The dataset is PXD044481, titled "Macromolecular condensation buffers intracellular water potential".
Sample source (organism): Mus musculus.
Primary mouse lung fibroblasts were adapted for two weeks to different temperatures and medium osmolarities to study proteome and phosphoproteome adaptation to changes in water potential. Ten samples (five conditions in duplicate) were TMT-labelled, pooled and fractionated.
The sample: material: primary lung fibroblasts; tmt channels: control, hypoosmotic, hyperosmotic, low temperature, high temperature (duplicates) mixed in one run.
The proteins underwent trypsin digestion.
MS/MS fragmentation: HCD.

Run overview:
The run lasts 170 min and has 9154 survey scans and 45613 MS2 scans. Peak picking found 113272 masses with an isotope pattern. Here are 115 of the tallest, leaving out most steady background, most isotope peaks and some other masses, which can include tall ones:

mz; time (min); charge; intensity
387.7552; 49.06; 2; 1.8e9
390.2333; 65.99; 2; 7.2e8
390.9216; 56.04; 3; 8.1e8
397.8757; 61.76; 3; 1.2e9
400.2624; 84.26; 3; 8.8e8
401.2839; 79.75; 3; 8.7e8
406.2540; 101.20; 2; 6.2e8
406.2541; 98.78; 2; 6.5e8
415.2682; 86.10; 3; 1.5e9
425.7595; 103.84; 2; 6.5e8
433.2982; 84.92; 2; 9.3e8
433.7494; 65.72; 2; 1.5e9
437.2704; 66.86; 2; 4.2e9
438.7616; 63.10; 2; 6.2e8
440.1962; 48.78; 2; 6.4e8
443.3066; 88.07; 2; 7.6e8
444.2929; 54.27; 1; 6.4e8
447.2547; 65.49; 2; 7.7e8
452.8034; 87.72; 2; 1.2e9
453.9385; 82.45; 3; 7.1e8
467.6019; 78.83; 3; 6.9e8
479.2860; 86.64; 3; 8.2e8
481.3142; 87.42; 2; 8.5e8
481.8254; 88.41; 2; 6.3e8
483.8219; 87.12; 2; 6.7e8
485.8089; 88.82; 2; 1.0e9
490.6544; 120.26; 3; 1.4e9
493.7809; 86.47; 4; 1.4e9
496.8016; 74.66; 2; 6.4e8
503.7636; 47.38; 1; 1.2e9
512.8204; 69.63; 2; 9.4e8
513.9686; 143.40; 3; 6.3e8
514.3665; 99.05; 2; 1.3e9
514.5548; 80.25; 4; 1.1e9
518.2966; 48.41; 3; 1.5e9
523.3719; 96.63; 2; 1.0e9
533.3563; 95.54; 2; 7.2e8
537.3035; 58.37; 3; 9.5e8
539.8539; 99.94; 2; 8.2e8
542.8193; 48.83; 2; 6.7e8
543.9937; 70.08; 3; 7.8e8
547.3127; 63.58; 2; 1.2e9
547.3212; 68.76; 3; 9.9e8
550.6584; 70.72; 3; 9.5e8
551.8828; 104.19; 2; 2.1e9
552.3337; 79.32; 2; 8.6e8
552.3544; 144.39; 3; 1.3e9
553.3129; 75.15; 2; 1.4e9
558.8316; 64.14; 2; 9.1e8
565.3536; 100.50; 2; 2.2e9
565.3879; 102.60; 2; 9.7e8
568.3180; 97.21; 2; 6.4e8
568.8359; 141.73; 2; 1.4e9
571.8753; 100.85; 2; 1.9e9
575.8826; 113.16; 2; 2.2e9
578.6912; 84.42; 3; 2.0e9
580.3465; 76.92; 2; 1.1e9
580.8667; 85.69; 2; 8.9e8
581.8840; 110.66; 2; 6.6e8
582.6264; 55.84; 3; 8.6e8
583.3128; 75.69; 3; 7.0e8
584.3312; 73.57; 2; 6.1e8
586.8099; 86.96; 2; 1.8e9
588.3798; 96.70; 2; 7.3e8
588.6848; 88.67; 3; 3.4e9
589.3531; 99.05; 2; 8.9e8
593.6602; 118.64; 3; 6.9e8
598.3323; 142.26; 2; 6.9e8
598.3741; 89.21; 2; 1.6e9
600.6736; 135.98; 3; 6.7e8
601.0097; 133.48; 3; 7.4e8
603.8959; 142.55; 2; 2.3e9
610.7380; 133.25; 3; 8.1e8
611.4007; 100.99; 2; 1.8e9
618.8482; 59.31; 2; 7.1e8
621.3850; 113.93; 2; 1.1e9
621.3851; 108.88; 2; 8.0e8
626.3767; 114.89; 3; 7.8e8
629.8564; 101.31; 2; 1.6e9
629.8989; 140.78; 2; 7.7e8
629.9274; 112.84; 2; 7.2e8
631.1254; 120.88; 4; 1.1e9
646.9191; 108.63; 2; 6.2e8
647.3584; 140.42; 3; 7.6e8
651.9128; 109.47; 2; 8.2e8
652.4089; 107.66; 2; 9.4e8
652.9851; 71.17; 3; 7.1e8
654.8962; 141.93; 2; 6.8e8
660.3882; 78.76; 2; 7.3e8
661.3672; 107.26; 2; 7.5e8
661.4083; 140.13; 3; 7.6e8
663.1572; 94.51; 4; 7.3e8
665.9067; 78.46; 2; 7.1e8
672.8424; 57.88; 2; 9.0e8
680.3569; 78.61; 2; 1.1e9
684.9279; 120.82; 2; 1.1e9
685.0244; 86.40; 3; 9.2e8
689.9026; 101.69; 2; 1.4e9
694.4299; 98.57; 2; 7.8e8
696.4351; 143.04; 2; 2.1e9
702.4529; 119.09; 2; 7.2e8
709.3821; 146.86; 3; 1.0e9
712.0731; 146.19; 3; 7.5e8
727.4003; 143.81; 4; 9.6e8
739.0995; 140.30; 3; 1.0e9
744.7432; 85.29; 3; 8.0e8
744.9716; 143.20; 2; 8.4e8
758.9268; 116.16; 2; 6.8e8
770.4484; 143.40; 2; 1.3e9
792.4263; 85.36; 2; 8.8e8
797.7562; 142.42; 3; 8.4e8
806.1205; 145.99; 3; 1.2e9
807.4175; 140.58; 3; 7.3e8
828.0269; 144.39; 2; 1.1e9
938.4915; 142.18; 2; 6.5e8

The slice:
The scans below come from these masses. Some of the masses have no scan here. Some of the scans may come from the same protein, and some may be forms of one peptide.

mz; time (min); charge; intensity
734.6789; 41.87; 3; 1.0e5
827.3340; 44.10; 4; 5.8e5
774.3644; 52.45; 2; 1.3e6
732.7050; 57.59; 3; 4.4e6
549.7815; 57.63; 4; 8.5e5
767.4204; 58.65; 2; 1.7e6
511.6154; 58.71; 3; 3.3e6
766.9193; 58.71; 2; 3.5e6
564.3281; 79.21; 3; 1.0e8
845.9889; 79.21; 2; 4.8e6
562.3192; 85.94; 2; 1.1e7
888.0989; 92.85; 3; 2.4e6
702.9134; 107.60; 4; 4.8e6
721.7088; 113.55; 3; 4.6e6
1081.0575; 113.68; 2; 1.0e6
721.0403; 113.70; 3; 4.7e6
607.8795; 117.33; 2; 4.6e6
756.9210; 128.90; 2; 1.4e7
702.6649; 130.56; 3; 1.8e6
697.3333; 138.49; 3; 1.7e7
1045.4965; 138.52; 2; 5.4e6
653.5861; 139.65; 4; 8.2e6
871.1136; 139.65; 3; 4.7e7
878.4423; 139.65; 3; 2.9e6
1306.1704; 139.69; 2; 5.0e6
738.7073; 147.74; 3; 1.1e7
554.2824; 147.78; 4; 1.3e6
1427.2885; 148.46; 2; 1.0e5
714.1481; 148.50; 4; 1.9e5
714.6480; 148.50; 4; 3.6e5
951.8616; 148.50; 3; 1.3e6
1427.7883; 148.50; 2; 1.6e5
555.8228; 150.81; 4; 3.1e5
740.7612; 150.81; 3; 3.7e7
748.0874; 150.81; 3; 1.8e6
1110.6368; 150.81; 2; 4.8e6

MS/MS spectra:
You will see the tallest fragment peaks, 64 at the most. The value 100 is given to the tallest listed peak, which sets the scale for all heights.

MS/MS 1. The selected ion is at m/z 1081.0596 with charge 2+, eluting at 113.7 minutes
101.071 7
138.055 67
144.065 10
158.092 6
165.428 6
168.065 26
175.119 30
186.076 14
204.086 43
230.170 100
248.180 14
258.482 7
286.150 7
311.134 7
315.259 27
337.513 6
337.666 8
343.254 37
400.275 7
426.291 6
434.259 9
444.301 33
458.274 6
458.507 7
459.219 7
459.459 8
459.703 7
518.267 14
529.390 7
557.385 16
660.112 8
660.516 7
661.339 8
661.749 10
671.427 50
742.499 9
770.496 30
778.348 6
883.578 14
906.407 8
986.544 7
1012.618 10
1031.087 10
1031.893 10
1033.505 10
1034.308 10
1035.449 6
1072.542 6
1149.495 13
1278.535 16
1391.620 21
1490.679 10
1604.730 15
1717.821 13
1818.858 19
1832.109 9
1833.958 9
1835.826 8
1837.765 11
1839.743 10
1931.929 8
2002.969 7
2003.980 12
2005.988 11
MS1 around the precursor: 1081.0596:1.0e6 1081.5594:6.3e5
Peptide candidates:
1. (tmt)-LTLNVIENEQMENTQR 0.99
Protein: Semaphorin-3D (Sema3d, Q8BH34)
Matched peaks: {"175.119": "y1", "518.267": "y4", "778.348": "y6", "906.407": "y7", "1035.449": "y8", "1149.495": "y9", "1278.535": "y10", "1391.620": "y11", "1490.679": "y12", "1604.730": "y13", "1717.821": "y14", "1818.858": "y15", "343.254": "b1", "444.301": "b2", "557.385": "b3", "671.427": "b4", "770.496": "b5", "883.578": "b6", "1012.618": "b7", "158.092": "y1-NH3", "286.150": "y2-NH3", "426.291": "b2-H2O", "315.259": "a1", "529.390": "a3", "742.499": "a5", "1072.542": "precursor-NH3^2", "101.071": "imm(Q)", "230.170": "cleaved tag"}

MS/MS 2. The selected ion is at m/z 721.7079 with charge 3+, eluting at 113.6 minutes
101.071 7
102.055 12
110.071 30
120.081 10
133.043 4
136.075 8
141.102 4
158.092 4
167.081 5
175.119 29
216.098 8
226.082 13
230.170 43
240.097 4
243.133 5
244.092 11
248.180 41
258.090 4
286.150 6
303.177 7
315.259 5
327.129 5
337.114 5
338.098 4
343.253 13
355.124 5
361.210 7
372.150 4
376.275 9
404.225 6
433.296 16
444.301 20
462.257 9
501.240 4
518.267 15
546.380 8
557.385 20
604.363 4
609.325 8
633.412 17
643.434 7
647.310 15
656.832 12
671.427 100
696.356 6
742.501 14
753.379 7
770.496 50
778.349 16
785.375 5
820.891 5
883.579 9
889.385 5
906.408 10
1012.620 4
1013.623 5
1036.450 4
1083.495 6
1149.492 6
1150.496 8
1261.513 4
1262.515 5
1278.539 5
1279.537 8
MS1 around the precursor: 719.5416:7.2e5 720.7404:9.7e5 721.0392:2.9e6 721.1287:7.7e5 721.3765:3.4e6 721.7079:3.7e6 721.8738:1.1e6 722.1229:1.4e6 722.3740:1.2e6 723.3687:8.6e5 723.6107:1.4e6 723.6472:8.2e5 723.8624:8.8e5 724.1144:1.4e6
Peptide candidates:
1. (tmt)-LTLNVIENEQMENTQR via the M+2 peak 0.99
Protein: Semaphorin-3D (Sema3d, Q8BH34)
Matched peaks: {"175.119": "y1", "303.177": "y2", "404.225": "y3", "518.267": "y4", "647.310": "y5", "778.349": "y6", "906.408": "y7", "1149.492": "y9", "1278.539": "y10", "343.253": "b1", "444.301": "b2", "557.385": "b3", "671.427": "b4", "770.496": "b5", "883.579": "b6", "1012.620": "b7", "158.092": "y1-NH3", "286.150": "y2-NH3", "501.240": "y4-NH3", "889.385": "y7-NH3", "1261.513": "y10-NH3", "315.259": "a1", "643.434": "a4", "742.501": "a5", "216.098": "NT internal", "226.082": "EN-H2O internal", "243.133": "IE internal", "244.092": "EN internal", "372.150": "NEQ internal", "101.071": "imm(Q)", "102.055": "imm(E)", "230.170": "cleaved tag", "1013.623": "b7 isotope", "1150.496": "y9 isotope", "1262.515": "y10-NH3 isotope", "1279.537": "y10 isotope"}

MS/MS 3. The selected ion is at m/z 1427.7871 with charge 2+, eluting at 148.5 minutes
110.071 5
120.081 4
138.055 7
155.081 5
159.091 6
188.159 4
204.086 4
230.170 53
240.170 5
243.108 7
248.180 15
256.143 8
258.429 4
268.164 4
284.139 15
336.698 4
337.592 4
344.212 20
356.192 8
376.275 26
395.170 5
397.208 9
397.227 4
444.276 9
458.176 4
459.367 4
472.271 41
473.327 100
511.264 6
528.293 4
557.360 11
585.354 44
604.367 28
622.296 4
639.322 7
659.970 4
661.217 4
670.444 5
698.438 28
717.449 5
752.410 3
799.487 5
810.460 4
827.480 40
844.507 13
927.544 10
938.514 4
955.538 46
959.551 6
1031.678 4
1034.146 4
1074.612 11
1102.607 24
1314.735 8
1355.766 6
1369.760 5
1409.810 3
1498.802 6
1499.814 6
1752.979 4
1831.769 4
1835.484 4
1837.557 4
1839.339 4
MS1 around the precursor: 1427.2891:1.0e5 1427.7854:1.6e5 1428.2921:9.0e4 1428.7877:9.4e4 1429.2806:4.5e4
Peptide candidates:
1. (tmt)-NQLLEQFPGIEPWLNQIMPK(tmt) via the M+1 peak 0.99
Protein: Malignant T-cell-amplified sequence 1 (Mcts1, Q9DB27)
Matched peaks: {"376.275": "y1", "473.327": "y2", "604.367": "y3", "717.449": "y4", "959.551": "y6", "1355.766": "y9", "344.212": "b1", "472.271": "b2", "585.354": "b3", "698.438": "b4", "827.480": "b5", "955.538": "b6", "1102.607": "b7", "1369.760": "b10", "1498.802": "b11", "810.460": "b5-NH3", "938.514": "b6-NH3", "444.276": "a2", "557.360": "a3", "670.444": "a4", "799.487": "a5", "927.544": "a6", "1074.612": "a7", "155.081": "PG internal", "243.108": "NQ internal", "256.143": "PW-CO internal", "268.164": "PGI internal", "284.139": "PW internal", "356.192": "LNQ internal", "397.208": "PGIE internal", "511.264": "PWLN internal", "639.322": "PWLNQ internal", "752.410": "PWLNQI internal", "120.081": "imm(F)", "159.091": "imm(W)", "230.170": "cleaved tag", "1499.814": "b11 isotope"}

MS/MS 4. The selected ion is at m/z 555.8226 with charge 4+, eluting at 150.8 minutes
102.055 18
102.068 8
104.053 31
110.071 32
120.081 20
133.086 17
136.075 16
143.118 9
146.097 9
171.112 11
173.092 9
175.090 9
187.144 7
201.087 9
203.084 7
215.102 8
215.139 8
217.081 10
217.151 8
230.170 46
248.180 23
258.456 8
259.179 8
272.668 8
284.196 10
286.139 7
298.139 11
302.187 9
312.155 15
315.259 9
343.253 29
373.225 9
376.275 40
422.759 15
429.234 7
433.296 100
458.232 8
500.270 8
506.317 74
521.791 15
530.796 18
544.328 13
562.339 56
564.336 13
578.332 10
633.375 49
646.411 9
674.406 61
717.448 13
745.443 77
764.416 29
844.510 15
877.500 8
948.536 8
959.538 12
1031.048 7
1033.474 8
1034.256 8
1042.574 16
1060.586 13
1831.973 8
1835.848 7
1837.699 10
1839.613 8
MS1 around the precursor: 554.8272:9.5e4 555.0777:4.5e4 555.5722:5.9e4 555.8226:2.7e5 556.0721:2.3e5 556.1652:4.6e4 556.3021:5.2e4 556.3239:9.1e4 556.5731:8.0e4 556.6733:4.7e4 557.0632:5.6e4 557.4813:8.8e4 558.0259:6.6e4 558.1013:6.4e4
Peptide candidates:
1. (tmt)-LYPAAVDTIVAIMAEGK(tmt) 0.99
Protein: Malignant T-cell-amplified sequence 1 (Mcts1, Q9DB27)
Matched peaks: {"376.275": "y1", "433.296": "y2", "217.151": "y2^2", "562.339": "y3", "633.375": "y4", "764.416": "y5", "877.500": "y6", "948.536": "y7", "343.253": "b1", "506.317": "b2", "674.406": "b4", "745.443": "b5", "844.510": "b6", "959.538": "b7", "1060.586": "b8", "544.328": "y3-H2O", "272.668": "y3-H2O^2", "1042.574": "b8-H2O", "315.259": "a1", "646.411": "a4", "717.448": "a5", "143.118": "AV-CO internal", "171.112": "AV internal", "173.092": "AE-CO internal", "175.090": "MA-CO internal", "187.144": "TI-CO internal", "201.087": "AE internal", "203.084": "MA internal", "215.102": "VD internal", "215.139": "TI internal", "217.081": "DT internal", "284.196": "IVA internal", "286.139": "AVD internal", "429.234": "VDTI internal", "102.055": "imm(E)", "104.053": "imm(M)", "136.075": "imm(Y)", "230.170": "cleaved tag"}

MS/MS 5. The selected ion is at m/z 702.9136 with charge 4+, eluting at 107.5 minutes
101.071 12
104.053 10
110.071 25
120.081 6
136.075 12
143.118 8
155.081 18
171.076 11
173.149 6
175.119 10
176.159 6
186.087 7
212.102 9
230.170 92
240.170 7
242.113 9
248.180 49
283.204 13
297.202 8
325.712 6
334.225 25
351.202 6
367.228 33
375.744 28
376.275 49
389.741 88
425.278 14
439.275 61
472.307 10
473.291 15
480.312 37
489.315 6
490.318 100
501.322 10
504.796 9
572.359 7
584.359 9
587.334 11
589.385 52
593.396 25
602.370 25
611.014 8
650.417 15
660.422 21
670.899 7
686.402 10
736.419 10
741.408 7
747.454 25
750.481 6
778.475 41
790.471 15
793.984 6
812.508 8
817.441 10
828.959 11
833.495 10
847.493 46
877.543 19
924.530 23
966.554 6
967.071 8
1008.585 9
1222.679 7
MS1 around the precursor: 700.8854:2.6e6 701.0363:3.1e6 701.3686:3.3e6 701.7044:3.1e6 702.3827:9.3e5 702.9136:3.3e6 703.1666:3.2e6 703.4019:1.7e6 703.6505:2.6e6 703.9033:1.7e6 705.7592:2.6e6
Peptide candidates:
1. (tmt)-HLIGQVMVDK(tmt)NPGITSAVNK(tmt) 0.99
Protein: tRNA (guanine(37)-N(1))-methyltransferase (Trmt5, Q9D0C4)
Matched peaks: {"376.275": "y1", "490.318": "y2", "589.385": "y3", "660.422": "y4", "747.454": "y5", "793.984": "y11^2", "966.554": "y14^2", "367.228": "b1", "480.312": "b2", "593.396": "b3", "297.202": "b3^2", "650.417": "b4", "325.712": "b4^2", "778.475": "b5", "389.741": "b5^2", "877.543": "b6", "439.275": "b6^2", "1008.585": "b7", "504.796": "b7^2", "1222.679": "b9", "790.471": "b10^2", "847.493": "b11^2", "924.530": "b13^2", "472.307": "y2-H2O", "473.291": "y2-NH3", "572.359": "y3-NH3", "750.481": "a5", "155.081": "PG internal", "186.087": "GQ internal", "212.102": "NP internal", "587.334": "DK(tmt)N internal", "686.402": "VDK(tmt)N internal", "101.071": "imm(Q)", "104.053": "imm(M)", "110.071": "imm(H)", "230.170": "cleaved tag"}

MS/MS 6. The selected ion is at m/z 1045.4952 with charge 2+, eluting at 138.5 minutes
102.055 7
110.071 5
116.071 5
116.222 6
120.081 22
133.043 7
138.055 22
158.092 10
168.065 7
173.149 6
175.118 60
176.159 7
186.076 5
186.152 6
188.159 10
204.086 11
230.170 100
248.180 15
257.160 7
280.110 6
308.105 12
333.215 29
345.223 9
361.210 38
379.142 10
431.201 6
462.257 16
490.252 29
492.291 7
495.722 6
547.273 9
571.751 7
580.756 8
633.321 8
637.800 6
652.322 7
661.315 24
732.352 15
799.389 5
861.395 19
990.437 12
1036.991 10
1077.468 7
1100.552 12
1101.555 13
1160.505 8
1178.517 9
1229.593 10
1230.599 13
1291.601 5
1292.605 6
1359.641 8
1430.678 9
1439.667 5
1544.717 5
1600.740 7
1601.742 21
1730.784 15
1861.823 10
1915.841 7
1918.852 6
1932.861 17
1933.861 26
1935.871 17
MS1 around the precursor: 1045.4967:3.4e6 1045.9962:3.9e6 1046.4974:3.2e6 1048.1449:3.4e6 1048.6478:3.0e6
Peptide candidates:
1. (tmt)-MEGNAEESTLFC(cam)FAVR 0.99
Protein: Clathrin heavy chain 1 (Cltc, Q68FD5)
Matched peaks: {"175.118": "y1", "345.223": "y3", "492.291": "y4", "652.322": "y5", "799.389": "y6", "1100.552": "y9", "1229.593": "y10", "1600.740": "y14", "361.210": "b1", "490.252": "b2", "547.273": "b3", "661.315": "b4", "732.352": "b5", "861.395": "b6", "990.437": "b7", "1077.468": "b8", "1178.517": "b9", "1291.601": "b10", "158.092": "y1-NH3", "257.160": "y2-NH3", "1160.505": "b9-H2O", "333.215": "a1", "462.257": "a2", "633.321": "a4", "280.110": "FC(cam)-CO internal", "308.105": "FC(cam) internal", "379.142": "C(cam)FA internal", "102.055": "imm(E)", "120.081": "imm(F)", "133.043": "imm(C(cam))", "230.170": "cleaved tag", "1101.555": "y9 isotope", "1230.599": "y10 isotope", "1292.605": "b10 isotope"}

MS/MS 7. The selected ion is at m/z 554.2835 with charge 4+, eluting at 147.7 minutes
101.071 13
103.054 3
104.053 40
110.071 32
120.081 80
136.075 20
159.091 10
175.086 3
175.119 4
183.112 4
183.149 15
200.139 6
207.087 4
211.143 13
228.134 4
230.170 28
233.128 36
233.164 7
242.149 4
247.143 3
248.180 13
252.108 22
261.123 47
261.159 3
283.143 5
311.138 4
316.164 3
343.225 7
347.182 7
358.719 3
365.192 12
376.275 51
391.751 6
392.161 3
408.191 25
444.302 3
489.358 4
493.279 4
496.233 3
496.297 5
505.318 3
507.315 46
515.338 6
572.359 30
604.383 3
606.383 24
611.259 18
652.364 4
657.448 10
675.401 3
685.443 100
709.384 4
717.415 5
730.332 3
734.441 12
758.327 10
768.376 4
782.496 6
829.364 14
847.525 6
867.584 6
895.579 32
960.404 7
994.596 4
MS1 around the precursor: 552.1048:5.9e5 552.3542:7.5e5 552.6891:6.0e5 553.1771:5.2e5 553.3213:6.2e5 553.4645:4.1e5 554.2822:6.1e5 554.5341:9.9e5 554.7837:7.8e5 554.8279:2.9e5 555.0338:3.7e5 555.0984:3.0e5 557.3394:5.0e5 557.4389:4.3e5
Peptide candidates:
1. HNIMDFAMPYFIQVMK(tmt) 0.99
Protein: Clathrin heavy chain 1 (Cltc, Q68FD5)
Matched peaks: {"376.275": "y1", "507.315": "y2", "606.383": "y3", "734.441": "y4", "847.525": "y5", "994.596": "y6", "252.108": "b2", "365.192": "b3", "496.233": "b4", "611.259": "b5", "758.327": "b6", "829.364": "b7", "960.404": "b8", "717.415": "y4-NH3", "347.182": "b3-H2O", "730.332": "a6", "200.139": "NI-CO internal", "228.134": "NI internal", "233.128": "PY-CO internal", "233.164": "FI-CO internal", "242.149": "IQ internal", "261.123": "PY internal", "261.159": "FI internal", "283.143": "YF-CO internal", "311.138": "YF internal", "392.161": "MPY internal", "408.191": "PYF internal", "101.071": "imm(Q)", "104.053": "imm(M)", "110.071": "imm(H)", "120.081": "imm(F)", "136.075": "imm(Y)", "230.170": "cleaved tag"}

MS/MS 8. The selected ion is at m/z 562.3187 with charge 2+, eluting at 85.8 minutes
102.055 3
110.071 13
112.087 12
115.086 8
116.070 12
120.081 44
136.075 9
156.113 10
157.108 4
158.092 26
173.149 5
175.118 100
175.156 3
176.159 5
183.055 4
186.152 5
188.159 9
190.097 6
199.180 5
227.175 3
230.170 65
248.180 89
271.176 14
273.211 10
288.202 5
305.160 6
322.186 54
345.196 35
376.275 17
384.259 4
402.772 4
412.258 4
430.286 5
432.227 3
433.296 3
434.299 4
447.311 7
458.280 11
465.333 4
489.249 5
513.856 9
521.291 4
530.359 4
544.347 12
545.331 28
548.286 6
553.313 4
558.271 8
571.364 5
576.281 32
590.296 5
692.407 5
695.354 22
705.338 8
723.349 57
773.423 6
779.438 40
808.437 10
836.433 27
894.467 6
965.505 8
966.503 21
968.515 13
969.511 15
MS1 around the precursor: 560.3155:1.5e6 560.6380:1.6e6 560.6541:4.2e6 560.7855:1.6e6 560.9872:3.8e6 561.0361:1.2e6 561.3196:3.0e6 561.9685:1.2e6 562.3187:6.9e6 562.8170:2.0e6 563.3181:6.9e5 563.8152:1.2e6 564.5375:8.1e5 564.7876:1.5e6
Peptide candidates:
1. (tmt)-DSGSFLLR 0.99
Protein: Divergent protein kinase domain 2A (Dipk2a, Q3USZ8)
Matched peaks: {"175.118": "y1", "288.202": "y2", "692.407": "y6", "779.438": "y7", "345.196": "b1", "432.227": "b2", "489.249": "b3", "576.281": "b4", "723.349": "b5", "836.433": "b6", "157.108": "y1-H2O", "158.092": "y1-NH3", "271.176": "y2-NH3", "384.259": "y3-NH3", "558.271": "b4-H2O", "705.338": "b5-H2O", "548.286": "a4", "695.354": "a5", "808.437": "a6", "553.313": "precursor-H2O^2", "199.180": "LL-CO internal", "227.175": "LL internal", "112.087": "imm(R-NH3)", "120.081": "imm(F)", "230.170": "cleaved tag"}

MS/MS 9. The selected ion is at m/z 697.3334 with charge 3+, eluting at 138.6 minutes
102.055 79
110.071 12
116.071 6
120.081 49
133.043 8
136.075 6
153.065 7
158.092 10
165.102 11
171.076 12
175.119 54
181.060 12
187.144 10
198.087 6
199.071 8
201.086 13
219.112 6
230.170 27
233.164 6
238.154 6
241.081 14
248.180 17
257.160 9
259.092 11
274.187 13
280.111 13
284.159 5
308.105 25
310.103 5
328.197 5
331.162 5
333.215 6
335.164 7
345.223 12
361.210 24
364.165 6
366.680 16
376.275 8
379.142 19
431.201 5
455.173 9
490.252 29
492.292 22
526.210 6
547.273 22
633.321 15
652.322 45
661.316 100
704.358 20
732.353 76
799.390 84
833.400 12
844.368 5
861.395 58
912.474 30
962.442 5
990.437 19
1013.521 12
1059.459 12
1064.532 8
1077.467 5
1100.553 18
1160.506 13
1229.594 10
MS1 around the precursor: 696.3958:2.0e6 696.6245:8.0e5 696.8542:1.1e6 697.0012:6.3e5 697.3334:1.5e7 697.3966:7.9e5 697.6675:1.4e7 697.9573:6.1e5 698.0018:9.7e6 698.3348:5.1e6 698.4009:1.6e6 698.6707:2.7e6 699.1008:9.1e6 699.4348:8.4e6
The same neutral mass as scan 6, at another charge and at about the same time. The peaks in common include scan 6's b8, y1, y3, y4, y5, y6, y9 and y10.
Peptide candidates:
1. (tmt)-MEGNAEESTLFC(cam)FAVR 0.99
Protein: Clathrin heavy chain 1 (Cltc, Q68FD5)
Matched peaks: {"175.119": "y1", "274.187": "y2", "345.223": "y3", "492.292": "y4", "652.322": "y5", "799.390": "y6", "912.474": "y7", "1013.521": "y8", "1100.553": "y9", "1229.594": "y10", "361.210": "b1", "490.252": "b2", "547.273": "b3", "661.316": "b4", "732.353": "b5", "861.395": "b6", "990.437": "b7", "1077.467": "b8", "158.092": "y1-NH3", "257.160": "y2-NH3", "328.197": "y3-NH3", "844.368": "b6-NH3", "1059.459": "b8-H2O", "1160.506": "b9-H2O", "333.215": "a1", "633.321": "a4", "704.358": "a5", "833.400": "a6", "962.442": "a7", "201.086": "AE internal", "219.112": "FA internal", "241.081": "EE-H2O internal", "259.092": "EE internal", "280.111": "FC(cam)-CO internal", "308.105": "FC(cam) internal", "379.142": "C(cam)FA internal", "455.173": "FC(cam)F internal", "526.210": "FC(cam)FA internal", "102.055": "imm(E)", "120.081": "imm(F)", "133.043": "imm(C(cam))", "230.170": "cleaved tag"}

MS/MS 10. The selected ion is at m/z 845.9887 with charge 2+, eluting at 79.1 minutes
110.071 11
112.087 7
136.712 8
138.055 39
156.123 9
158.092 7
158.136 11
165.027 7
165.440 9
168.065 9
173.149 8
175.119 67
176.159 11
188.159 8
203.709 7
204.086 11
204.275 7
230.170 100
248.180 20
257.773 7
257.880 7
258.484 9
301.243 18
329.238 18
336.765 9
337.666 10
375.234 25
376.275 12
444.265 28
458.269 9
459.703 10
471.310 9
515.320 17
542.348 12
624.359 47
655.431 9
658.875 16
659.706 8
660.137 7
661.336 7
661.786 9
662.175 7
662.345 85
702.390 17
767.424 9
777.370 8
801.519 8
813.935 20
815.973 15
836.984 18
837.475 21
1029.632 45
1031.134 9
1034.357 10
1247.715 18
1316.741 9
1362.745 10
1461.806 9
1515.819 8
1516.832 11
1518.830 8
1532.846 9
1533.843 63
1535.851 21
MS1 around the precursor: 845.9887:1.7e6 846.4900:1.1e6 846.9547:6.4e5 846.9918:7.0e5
Peptide candidates:
1. (tmt)-VDK(tmt)LDASESLR 0.99
Protein: Clathrin heavy chain 1 (Cltc, Q68FD5)
Matched peaks: {"175.119": "y1", "375.234": "y3", "662.345": "y6", "777.370": "y7", "1247.715": "y9", "624.359": "y9^2", "1362.745": "y10", "329.238": "b1", "444.265": "b2", "801.519": "b3", "1029.632": "b5", "515.320": "b5^2", "1316.741": "b8", "658.875": "b8^2", "702.390": "b9^2", "158.092": "y1-NH3", "301.243": "a1", "836.984": "precursor-H2O^2", "837.475": "precursor-NH3^2", "112.087": "imm(R-NH3)", "230.170": "cleaved tag"}

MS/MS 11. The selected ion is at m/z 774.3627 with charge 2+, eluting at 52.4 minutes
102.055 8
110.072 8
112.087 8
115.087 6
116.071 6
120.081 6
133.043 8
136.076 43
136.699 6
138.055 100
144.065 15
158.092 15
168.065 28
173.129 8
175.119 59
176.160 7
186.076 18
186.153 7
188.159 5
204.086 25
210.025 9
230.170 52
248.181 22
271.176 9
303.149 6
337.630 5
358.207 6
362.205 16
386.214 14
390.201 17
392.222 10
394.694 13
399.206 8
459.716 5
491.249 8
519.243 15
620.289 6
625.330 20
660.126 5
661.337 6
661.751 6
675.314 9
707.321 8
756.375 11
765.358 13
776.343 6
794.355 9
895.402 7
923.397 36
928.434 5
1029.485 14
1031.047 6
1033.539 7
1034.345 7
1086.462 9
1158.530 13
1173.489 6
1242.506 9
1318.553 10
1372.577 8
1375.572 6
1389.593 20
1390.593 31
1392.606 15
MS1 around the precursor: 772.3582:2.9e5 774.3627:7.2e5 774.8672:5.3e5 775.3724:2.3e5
Peptide candidates:
1. (tmt)-C(cam)ETSSEYSSLR 0.99
Protein: Pro-neuregulin-1, membrane-bound isoform (Nrg1, Q6DR98)
Matched peaks: {"175.119": "y1", "625.330": "y5", "928.434": "y8", "1029.485": "y9", "1158.530": "y10", "390.201": "b1", "519.243": "b2", "620.289": "b3", "707.321": "b4", "794.355": "b5", "923.397": "b6", "1086.462": "b7", "1173.489": "b8", "158.092": "y1-NH3", "271.176": "y2-NH3", "358.207": "y3-NH3", "776.343": "b5-H2O", "1242.506": "b9-H2O", "362.205": "a1", "491.249": "a2", "895.402": "a6", "765.358": "precursor-H2O^2", "102.055": "imm(E)", "112.087": "imm(R-NH3)", "133.043": "imm(C(cam))", "136.076": "imm(Y)", "230.170": "cleaved tag"}

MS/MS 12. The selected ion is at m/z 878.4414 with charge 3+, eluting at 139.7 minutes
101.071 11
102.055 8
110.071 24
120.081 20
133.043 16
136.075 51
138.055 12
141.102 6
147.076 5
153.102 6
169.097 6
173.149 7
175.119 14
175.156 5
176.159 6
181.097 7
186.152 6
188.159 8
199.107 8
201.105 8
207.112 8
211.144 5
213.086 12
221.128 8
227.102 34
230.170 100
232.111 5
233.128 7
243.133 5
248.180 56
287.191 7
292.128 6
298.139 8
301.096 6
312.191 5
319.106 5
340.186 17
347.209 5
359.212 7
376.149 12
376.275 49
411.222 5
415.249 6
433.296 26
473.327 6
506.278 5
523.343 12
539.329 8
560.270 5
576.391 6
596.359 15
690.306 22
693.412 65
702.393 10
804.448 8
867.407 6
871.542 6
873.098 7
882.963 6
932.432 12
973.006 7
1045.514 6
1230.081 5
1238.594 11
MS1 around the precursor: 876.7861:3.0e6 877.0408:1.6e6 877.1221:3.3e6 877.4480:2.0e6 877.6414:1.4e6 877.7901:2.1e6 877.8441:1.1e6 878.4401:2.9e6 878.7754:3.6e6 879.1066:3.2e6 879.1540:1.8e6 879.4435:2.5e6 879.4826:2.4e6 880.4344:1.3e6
Peptide candidates:
1. (tmt)-GQC(cam)DLELINVC(cam)NENSLFK(tmt) + a sodium ion in place of a proton (+21.982 Da) (site open) 0.40
Protein: Clathrin heavy chain 1 (Cltc, Q68FD5), if the peptide is right
Matched peaks: {"376.275": "y1", "523.343": "y2", "287.191": "b1", "415.249": "b2", "690.306": "b4", "932.432": "b6", "1045.514": "b7", "101.071": "imm(Q)", "102.055": "imm(E)", "120.081": "imm(F)", "133.043": "imm(C(cam))", "230.170": "cleaved tag"}

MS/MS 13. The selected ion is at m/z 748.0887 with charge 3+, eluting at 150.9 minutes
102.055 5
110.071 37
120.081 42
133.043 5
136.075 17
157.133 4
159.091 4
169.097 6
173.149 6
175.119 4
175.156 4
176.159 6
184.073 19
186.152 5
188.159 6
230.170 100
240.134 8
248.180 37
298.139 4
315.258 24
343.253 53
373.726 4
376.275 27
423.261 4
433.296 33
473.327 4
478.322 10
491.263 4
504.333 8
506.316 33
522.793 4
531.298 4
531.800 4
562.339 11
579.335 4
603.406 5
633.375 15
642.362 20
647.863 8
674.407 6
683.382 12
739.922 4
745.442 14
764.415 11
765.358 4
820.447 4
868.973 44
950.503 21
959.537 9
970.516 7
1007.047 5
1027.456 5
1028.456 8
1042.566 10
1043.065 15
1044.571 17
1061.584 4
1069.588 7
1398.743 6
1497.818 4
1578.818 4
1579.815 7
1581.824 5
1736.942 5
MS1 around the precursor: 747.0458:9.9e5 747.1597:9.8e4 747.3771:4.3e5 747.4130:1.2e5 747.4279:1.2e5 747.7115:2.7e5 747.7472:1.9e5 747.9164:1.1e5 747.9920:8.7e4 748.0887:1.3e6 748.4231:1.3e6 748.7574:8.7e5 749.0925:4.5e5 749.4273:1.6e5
Peptide candidates: unassigned

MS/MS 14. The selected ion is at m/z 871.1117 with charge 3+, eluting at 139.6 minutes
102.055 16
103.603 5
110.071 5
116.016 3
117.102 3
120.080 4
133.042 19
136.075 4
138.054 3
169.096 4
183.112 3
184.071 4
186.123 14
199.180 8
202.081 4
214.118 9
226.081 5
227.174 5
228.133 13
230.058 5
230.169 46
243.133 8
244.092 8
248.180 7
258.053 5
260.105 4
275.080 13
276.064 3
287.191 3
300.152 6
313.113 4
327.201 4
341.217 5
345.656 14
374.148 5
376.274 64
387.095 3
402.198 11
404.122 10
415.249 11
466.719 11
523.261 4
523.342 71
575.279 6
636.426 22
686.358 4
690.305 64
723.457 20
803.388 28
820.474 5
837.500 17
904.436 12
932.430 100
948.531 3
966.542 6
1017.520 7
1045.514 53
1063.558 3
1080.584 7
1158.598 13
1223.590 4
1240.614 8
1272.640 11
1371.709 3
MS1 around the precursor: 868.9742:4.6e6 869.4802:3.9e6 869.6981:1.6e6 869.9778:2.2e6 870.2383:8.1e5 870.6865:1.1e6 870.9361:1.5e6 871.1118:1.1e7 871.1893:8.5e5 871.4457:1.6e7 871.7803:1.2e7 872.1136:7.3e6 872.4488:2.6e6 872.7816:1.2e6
Peptide candidates:
1. (tmt)-GQC(cam)DLELINVC(cam)NENSLFK(tmt) 0.99
Protein: Clathrin heavy chain 1 (Cltc, Q68FD5)
Matched peaks: {"376.274": "y1", "523.342": "y2", "636.426": "y3", "723.457": "y4", "837.500": "y5", "966.542": "y6", "1080.584": "y7", "1240.614": "y8", "287.191": "b1", "415.249": "b2", "575.279": "b3", "690.305": "b4", "803.388": "b5", "932.430": "b6", "1045.514": "b7", "1158.598": "b8", "1272.640": "b9", "1371.709": "b10", "820.474": "y5-NH3", "948.531": "y6-H2O", "1063.558": "y7-NH3", "1223.590": "y8-NH3", "904.436": "a6", "1017.520": "a7", "184.071": "NS-H2O internal", "186.123": "NV-CO internal", "199.180": "LI-CO internal", "202.081": "NS internal", "214.118": "NV internal", "226.081": "NE-H2O internal", "227.174": "LI internal", "228.133": "IN internal", "243.133": "LE internal", "244.092": "NE internal", "260.105": "VC(cam) internal", "275.080": "C(cam)N internal", "276.064": "C(cam)D internal", "327.201": "INV internal", "341.217": "LIN internal", "374.148": "NVC(cam) internal", "404.122": "QC(cam)D internal", "102.055": "imm(E)", "120.080": "imm(F)", "133.042": "imm(C(cam))", "230.169": "cleaved tag"}

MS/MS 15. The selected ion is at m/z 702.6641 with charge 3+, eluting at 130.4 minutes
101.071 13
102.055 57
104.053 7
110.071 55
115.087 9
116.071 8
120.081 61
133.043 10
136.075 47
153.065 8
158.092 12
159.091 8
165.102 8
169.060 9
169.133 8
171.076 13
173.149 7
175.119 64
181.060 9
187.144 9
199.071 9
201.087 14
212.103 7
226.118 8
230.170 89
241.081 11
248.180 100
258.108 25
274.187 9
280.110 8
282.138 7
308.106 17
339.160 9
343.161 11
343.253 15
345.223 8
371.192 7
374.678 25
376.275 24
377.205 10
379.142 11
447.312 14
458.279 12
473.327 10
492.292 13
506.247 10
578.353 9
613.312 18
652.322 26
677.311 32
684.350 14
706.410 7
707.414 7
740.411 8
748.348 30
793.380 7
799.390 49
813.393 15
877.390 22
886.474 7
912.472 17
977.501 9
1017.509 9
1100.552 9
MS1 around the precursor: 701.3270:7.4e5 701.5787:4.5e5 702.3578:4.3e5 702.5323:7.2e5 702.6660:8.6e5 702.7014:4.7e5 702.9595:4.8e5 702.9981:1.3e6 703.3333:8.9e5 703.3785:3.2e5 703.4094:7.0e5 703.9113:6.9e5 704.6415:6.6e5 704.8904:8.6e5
Compared with scan 9, the neutral mass is about 15.99 Da heavier. Shared peaks include that scan's y1, y2, y3, y4, y5, y6, y7 and y9. Shifted by that mass: scan 9's b1 to 377.205, b2 to 506.247, b4 to 677.311, b5 to 748.348, b6 to 877.390.
Peptide candidates:
1. (tmt)-M(ox)EGNAEESTLFC(cam)FAVR 0.99
Protein: Clathrin heavy chain 1 (Cltc, Q68FD5)
Matched peaks: {"175.119": "y1", "274.187": "y2", "345.223": "y3", "492.292": "y4", "652.322": "y5", "799.390": "y6", "912.472": "y7", "1100.552": "y9", "377.205": "b1", "506.247": "b2", "677.311": "b4", "748.348": "b5", "877.390": "b6", "158.092": "y1-NH3", "613.312": "b4-CH4SO", "684.350": "b5-CH4SO", "813.393": "b6-CH4SO", "379.142": "C(cam)FA internal", "102.055": "imm(E)", "104.053": "imm(M)", "120.081": "imm(F)", "133.043": "imm(C(cam))", "230.170": "cleaved tag"}

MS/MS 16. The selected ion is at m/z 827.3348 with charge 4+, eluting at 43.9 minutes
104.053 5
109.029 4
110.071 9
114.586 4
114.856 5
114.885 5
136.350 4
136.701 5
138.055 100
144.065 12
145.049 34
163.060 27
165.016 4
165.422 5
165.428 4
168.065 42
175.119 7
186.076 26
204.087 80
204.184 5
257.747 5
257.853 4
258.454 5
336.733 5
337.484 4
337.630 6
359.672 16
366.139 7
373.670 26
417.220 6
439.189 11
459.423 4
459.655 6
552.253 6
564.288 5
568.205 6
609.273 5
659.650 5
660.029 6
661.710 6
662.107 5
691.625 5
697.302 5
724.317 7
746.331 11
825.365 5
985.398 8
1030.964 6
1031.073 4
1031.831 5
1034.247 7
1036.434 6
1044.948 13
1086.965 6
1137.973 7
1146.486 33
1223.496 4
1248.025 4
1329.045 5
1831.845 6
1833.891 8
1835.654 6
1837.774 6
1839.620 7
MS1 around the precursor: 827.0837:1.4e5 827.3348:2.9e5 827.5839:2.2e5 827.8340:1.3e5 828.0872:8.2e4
Peptide candidates: no peptide assigned

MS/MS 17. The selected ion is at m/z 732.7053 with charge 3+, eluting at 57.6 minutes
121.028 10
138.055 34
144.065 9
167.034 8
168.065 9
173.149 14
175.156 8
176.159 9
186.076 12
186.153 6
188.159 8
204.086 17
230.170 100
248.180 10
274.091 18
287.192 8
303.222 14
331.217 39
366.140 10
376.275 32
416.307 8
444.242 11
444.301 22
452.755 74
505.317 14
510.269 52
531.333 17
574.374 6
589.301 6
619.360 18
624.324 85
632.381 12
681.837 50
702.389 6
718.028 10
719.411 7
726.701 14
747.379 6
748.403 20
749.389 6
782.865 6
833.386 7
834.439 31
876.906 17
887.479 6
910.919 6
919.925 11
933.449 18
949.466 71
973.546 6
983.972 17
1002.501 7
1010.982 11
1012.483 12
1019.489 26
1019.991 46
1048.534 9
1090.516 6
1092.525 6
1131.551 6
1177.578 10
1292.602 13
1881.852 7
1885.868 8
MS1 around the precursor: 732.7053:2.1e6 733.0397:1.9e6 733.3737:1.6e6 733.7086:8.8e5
Peptide candidates:
1. (tmt)-TLSTSDDVEDRENEK(tmt) 0.99
Protein: Exocyst complex component 4 (Exoc4, O35382)
Matched peaks: {"376.275": "y1", "505.317": "y2", "619.360": "y3", "748.403": "y4", "452.755": "y5^2", "510.269": "y6^2", "624.324": "y8^2", "681.837": "y9^2", "782.865": "y11^2", "833.386": "y12^2", "876.906": "y13^2", "933.449": "y14^2", "331.217": "b1", "444.301": "b2", "531.333": "b3", "632.381": "b4", "719.411": "b5", "834.439": "b6", "949.466": "b7", "1048.534": "b8", "1177.578": "b9", "1292.602": "b10", "910.919": "b14^2", "887.479": "y5-NH3", "444.242": "y5-NH3^2", "1002.501": "y6-NH3", "1131.551": "y7-NH3", "303.222": "a1", "416.307": "a2", "726.701": "precursor-H2O^3", "230.170": "cleaved tag"}

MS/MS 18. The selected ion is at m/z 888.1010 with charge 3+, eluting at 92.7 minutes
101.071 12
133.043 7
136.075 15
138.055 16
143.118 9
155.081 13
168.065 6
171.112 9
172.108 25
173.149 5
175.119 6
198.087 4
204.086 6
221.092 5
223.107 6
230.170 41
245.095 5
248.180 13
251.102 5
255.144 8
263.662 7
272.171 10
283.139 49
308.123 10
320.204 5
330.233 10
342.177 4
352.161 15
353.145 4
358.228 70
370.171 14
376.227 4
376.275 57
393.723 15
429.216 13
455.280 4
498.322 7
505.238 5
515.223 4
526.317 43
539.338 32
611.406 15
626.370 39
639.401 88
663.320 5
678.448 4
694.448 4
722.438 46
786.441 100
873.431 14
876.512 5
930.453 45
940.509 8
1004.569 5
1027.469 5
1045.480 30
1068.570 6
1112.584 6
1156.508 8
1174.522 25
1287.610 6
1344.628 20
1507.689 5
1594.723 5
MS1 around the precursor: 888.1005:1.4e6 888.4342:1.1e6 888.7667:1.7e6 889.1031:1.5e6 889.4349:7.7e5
Peptide candidates:
1. (tmt)-QPAIM(ox)PGQSYGLEDGSC(cam)SYK(tmt) 0.99
Protein: Heterogeneous nuclear ribonucleoprotein L (Hnrnpl, Q8R081)
Matched peaks: {"376.275": "y1", "539.338": "y2", "626.370": "y3", "873.431": "y5", "930.453": "y6", "1045.480": "y7", "1174.522": "y8", "1287.610": "y9", "1344.628": "y10", "1507.689": "y11", "1594.723": "y12", "358.228": "b1", "455.280": "b2", "526.317": "b3", "639.401": "b4", "786.441": "b5", "940.509": "b7", "1068.570": "b8", "1027.469": "y7-H2O", "1156.508": "y8-H2O", "722.438": "b5-CH4SO", "876.512": "b7-CH4SO", "1004.569": "b8-CH4SO", "330.233": "a1", "498.322": "a3", "611.406": "a4", "143.118": "GL-CO internal", "155.081": "PG internal", "171.112": "GL internal", "221.092": "YG internal", "223.107": "SY-CO internal", "245.095": "M(ox)P internal", "251.102": "SY internal", "283.139": "PGQ internal", "308.123": "SYG internal", "370.171": "PGQS internal", "429.216": "PAIM(ox) internal", "101.071": "imm(Q)", "133.043": "imm(C(cam))", "136.075": "imm(Y)", "230.170": "cleaved tag"}

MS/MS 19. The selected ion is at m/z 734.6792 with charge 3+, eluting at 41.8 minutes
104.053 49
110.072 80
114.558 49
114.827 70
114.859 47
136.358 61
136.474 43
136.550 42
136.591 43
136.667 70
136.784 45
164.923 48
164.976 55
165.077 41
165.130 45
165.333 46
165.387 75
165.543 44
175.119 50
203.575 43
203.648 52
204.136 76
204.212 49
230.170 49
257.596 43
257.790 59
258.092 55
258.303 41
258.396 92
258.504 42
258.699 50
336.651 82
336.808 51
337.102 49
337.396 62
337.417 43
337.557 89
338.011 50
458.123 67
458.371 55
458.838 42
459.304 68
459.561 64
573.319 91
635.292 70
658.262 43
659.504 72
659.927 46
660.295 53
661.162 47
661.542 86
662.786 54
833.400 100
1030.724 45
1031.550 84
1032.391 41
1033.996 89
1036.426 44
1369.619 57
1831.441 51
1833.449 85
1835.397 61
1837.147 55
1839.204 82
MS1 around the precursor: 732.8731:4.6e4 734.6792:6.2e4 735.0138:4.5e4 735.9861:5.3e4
Peptide candidates:
1. (tmt)-SQQMEPSAEGGHVC(cam)TAQR 0.60
Protein: TNFAIP3-interacting protein 2 (Tnip2, Q99JG7), if the peptide is right
Matched peaks: {"175.119": "y1", "635.292": "y5", "1369.619": "y13", "573.319": "b3", "833.400": "b5", "104.053": "imm(M)", "110.072": "imm(H)", "230.170": "cleaved tag"}

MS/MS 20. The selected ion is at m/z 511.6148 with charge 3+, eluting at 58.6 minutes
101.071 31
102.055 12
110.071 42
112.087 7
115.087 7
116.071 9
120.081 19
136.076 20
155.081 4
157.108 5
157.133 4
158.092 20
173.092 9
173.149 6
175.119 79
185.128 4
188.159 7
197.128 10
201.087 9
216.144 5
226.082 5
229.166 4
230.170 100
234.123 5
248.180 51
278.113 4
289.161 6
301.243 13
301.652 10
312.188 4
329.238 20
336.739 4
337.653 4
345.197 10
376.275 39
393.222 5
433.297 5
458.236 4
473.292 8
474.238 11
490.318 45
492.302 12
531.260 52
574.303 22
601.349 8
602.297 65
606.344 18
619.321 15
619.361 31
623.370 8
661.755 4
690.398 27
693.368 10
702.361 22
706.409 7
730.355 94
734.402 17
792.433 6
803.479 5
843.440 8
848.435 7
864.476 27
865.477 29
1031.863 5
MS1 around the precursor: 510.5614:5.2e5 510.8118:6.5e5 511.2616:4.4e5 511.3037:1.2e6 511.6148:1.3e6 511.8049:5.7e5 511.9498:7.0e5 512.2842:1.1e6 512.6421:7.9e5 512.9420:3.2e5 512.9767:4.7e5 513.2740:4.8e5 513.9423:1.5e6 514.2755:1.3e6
Peptide candidates:
1. (tmt)-DEGAQLAENK(tmt) 0.99
Protein: Tetratricopeptide repeat protein 33 (Ttc33, Q9D6K7)
Matched peaks: {"376.275": "y1", "490.318": "y2", "619.361": "y3", "690.398": "y4", "803.479": "y5", "345.197": "b1", "474.238": "b2", "531.260": "b3", "602.297": "b4", "730.355": "b5", "843.440": "b6", "473.292": "y2-NH3", "601.349": "y3-H2O", "574.303": "a4", "702.361": "a5", "101.071": "imm(Q)", "102.055": "imm(E)", "230.170": "cleaved tag"}

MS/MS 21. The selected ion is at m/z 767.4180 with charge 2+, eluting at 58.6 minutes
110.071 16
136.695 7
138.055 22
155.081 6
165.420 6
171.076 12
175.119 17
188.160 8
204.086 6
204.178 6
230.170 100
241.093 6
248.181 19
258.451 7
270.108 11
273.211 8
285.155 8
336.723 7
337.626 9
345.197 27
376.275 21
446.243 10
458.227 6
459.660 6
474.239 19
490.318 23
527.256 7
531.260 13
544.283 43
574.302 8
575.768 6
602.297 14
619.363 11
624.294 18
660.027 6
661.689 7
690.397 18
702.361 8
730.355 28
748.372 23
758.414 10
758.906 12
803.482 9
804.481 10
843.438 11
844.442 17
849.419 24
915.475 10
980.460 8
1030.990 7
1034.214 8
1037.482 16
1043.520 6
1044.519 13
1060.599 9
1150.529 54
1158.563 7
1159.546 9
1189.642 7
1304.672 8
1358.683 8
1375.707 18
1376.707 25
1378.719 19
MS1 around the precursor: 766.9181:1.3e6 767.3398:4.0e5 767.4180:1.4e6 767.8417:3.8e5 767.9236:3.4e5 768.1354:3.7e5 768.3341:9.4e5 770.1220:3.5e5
Peptide candidates:
1. (tmt)-DEGAQLAENK(tmt) via the M+1 peak 0.99
Protein: Tetratricopeptide repeat protein 33 (Ttc33, Q9D6K7)
Matched peaks: {"376.275": "y1", "490.318": "y2", "619.363": "y3", "690.397": "y4", "803.482": "y5", "345.197": "b1", "474.239": "b2", "531.260": "b3", "602.297": "b4", "730.355": "b5", "843.438": "b6", "1043.520": "b8", "446.243": "a2", "574.302": "a4", "702.361": "a5", "230.170": "cleaved tag", "804.481": "y5 isotope", "844.442": "b6 isotope", "1044.519": "b8 isotope"}

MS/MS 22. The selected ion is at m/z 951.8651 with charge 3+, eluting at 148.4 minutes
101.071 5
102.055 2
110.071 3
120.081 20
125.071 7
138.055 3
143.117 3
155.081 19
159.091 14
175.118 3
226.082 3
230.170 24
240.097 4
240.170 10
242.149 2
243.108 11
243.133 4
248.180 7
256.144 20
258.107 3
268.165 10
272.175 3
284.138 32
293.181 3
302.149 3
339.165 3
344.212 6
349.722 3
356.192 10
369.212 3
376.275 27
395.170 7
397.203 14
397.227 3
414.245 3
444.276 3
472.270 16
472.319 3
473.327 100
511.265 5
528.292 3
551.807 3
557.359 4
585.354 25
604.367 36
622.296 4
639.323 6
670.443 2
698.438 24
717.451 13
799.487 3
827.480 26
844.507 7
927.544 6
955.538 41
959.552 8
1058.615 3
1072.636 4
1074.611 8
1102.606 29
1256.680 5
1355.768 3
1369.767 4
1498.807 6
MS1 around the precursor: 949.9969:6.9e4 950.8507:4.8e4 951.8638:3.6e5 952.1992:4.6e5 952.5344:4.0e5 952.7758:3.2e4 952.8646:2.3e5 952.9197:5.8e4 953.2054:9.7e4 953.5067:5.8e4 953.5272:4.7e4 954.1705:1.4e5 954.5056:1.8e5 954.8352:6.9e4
Peptide candidates:
1. (tmt)-NQLLEQFPGIEPWLNQIMPK(tmt) 0.99
Protein: Malignant T-cell-amplified sequence 1 (Mcts1, Q9DB27)
Matched peaks: {"376.275": "y1", "473.327": "y2", "604.367": "y3", "717.451": "y4", "959.552": "y6", "1072.636": "y7", "1355.768": "y9", "344.212": "b1", "472.270": "b2", "585.354": "b3", "698.438": "b4", "827.480": "b5", "955.538": "b6", "1102.606": "b7", "1256.680": "b9", "1369.767": "b10", "1498.807": "b11", "444.276": "a2", "557.359": "a3", "670.443": "a4", "799.487": "a5", "927.544": "a6", "1074.611": "a7", "155.081": "PG internal", "240.097": "EQ-H2O internal", "242.149": "QL internal", "243.108": "NQ internal", "243.133": "LE internal", "256.144": "PW-CO internal", "258.107": "EQ internal", "268.165": "PGI internal", "284.138": "PW internal", "302.149": "FPG internal", "356.192": "LNQ internal", "511.265": "PWLN internal", "639.323": "PWLNQ internal", "101.071": "imm(Q)", "102.055": "imm(E)", "120.081": "imm(F)", "159.091": "imm(W)", "230.170": "cleaved tag"}

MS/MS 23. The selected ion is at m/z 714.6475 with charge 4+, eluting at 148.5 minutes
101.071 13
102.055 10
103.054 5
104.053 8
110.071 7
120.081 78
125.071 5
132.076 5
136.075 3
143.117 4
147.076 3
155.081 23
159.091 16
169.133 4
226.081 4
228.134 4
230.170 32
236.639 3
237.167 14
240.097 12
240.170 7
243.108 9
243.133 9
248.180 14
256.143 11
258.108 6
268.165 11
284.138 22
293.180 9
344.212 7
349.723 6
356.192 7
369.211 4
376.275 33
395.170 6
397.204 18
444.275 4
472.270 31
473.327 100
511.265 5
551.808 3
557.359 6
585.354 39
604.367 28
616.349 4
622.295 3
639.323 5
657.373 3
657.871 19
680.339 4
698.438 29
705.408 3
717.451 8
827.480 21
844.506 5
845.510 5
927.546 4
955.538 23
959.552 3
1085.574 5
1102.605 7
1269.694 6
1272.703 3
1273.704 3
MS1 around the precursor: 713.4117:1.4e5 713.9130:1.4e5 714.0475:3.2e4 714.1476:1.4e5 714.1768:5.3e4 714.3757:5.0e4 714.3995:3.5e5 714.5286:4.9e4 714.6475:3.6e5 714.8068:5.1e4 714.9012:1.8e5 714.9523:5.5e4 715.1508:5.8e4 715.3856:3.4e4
Peptide candidates:
1. (tmt)-NQLLEQFPGIEPWLNQIMPK(tmt) via the M+2 peak 0.98
Protein: Malignant T-cell-amplified sequence 1 (Mcts1, Q9DB27)
Matched peaks: {"376.275": "y1", "473.327": "y2", "237.167": "y2^2", "604.367": "y3", "717.451": "y4", "845.510": "y5", "959.552": "y6", "344.212": "b1", "472.270": "b2", "585.354": "b3", "698.438": "b4", "827.480": "b5", "955.538": "b6", "1102.605": "b7", "1085.574": "b7-NH3", "444.275": "a2", "557.359": "a3", "927.546": "a6", "155.081": "PG internal", "228.134": "LN internal", "240.097": "EQ-H2O internal", "243.108": "NQ internal", "243.133": "LE internal", "256.143": "PW-CO internal", "258.108": "EQ internal", "268.165": "PGI internal", "284.138": "PW internal", "356.192": "LNQ internal", "397.204": "PGIE internal", "511.265": "PWLN internal", "639.323": "PWLNQ internal", "680.339": "PGIEPW internal", "101.071": "imm(Q)", "102.055": "imm(E)", "104.053": "imm(M)", "120.081": "imm(F)", "159.091": "imm(W)", "230.170": "cleaved tag"}

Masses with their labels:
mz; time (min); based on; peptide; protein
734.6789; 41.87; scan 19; (tmt)-SQQMEPSAEGGHVC(cam)TAQR (uncertain); Tnip2, if the peptide is right
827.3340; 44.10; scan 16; unknown; -
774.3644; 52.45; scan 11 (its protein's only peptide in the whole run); (tmt)-C(cam)ETSSEYSSLR; Nrg1 (rests on one peptide)
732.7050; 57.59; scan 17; (tmt)-TLSTSDDVEDRENEK(tmt); Exoc4
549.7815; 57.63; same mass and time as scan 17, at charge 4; (tmt)-TLSTSDDVEDRENEK(tmt); Exoc4
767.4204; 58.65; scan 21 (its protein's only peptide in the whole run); (tmt)-DEGAQLAENK(tmt) via the M+1 peak; Ttc33 (rests on one peptide)
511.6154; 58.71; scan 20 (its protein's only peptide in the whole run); (tmt)-DEGAQLAENK(tmt); Ttc33 (rests on one peptide)
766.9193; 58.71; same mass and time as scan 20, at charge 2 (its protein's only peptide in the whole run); (tmt)-DEGAQLAENK(tmt); Ttc33 (rests on one peptide)
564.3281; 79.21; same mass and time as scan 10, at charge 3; (tmt)-VDK(tmt)LDASESLR; Cltc
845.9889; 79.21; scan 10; (tmt)-VDK(tmt)LDASESLR; Cltc
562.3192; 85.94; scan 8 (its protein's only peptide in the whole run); (tmt)-DSGSFLLR; Dipk2a (rests on one peptide)
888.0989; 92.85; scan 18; (tmt)-QPAIM(ox)PGQSYGLEDGSC(cam)SYK(tmt); Hnrnpl
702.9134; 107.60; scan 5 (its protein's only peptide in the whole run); (tmt)-HLIGQVMVDK(tmt)NPGITSAVNK(tmt); Trmt5 (rests on one peptide)
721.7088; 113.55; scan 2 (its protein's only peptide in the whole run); (tmt)-LTLNVIENEQMENTQR via the M+2 peak; Sema3d (rests on one peptide)
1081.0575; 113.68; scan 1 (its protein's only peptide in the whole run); (tmt)-LTLNVIENEQMENTQR; Sema3d (rests on one peptide)
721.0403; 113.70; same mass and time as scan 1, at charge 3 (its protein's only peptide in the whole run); (tmt)-LTLNVIENEQMENTQR; Sema3d (rests on one peptide)
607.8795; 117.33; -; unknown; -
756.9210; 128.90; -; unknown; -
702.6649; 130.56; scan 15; (tmt)-M(ox)EGNAEESTLFC(cam)FAVR; Cltc
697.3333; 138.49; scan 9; (tmt)-MEGNAEESTLFC(cam)FAVR; Cltc
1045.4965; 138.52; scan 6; (tmt)-MEGNAEESTLFC(cam)FAVR; Cltc
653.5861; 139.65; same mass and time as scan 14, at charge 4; (tmt)-GQC(cam)DLELINVC(cam)NENSLFK(tmt); Cltc
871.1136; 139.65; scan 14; (tmt)-GQC(cam)DLELINVC(cam)NENSLFK(tmt); Cltc
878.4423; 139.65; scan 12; (tmt)-GQC(cam)DLELINVC(cam)NENSLFK(tmt) + a sodium ion in place of a proton (+21.982 Da) (site open) (only a guess); Cltc, if the peptide is right
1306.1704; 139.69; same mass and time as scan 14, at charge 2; (tmt)-GQC(cam)DLELINVC(cam)NENSLFK(tmt); Cltc
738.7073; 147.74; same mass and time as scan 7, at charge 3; HNIMDFAMPYFIQVMK(tmt); Cltc
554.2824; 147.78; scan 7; HNIMDFAMPYFIQVMK(tmt); Cltc
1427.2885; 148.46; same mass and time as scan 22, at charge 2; (tmt)-NQLLEQFPGIEPWLNQIMPK(tmt); Mcts1
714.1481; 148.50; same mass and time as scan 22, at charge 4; (tmt)-NQLLEQFPGIEPWLNQIMPK(tmt); Mcts1
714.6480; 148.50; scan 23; (tmt)-NQLLEQFPGIEPWLNQIMPK(tmt) via the M+2 peak; Mcts1
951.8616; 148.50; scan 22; (tmt)-NQLLEQFPGIEPWLNQIMPK(tmt); Mcts1
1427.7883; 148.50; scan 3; (tmt)-NQLLEQFPGIEPWLNQIMPK(tmt) via the M+1 peak; Mcts1
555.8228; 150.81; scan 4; (tmt)-LYPAAVDTIVAIMAEGK(tmt); Mcts1
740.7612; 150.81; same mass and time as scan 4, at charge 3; (tmt)-LYPAAVDTIVAIMAEGK(tmt); Mcts1
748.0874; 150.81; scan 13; unknown; -
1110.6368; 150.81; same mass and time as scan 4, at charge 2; (tmt)-LYPAAVDTIVAIMAEGK(tmt); Mcts1

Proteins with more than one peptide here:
- Scans 3, 4, 22 and 23: 2 peptides of Malignant T-cell-amplified sequence 1 (Mcts1, Q9DB27). These scans cover residues 27-46 and 123-139 of its 181 residues.
- Scans 6, 7, 9, 10, 14 and 15: 4 peptides of Clathrin heavy chain 1 (Cltc, Q68FD5). These scans cover residues 206-221, 924-941, 1589-1604 and 1610-1620 of its 1675 residues. Scan 12 may belong here too.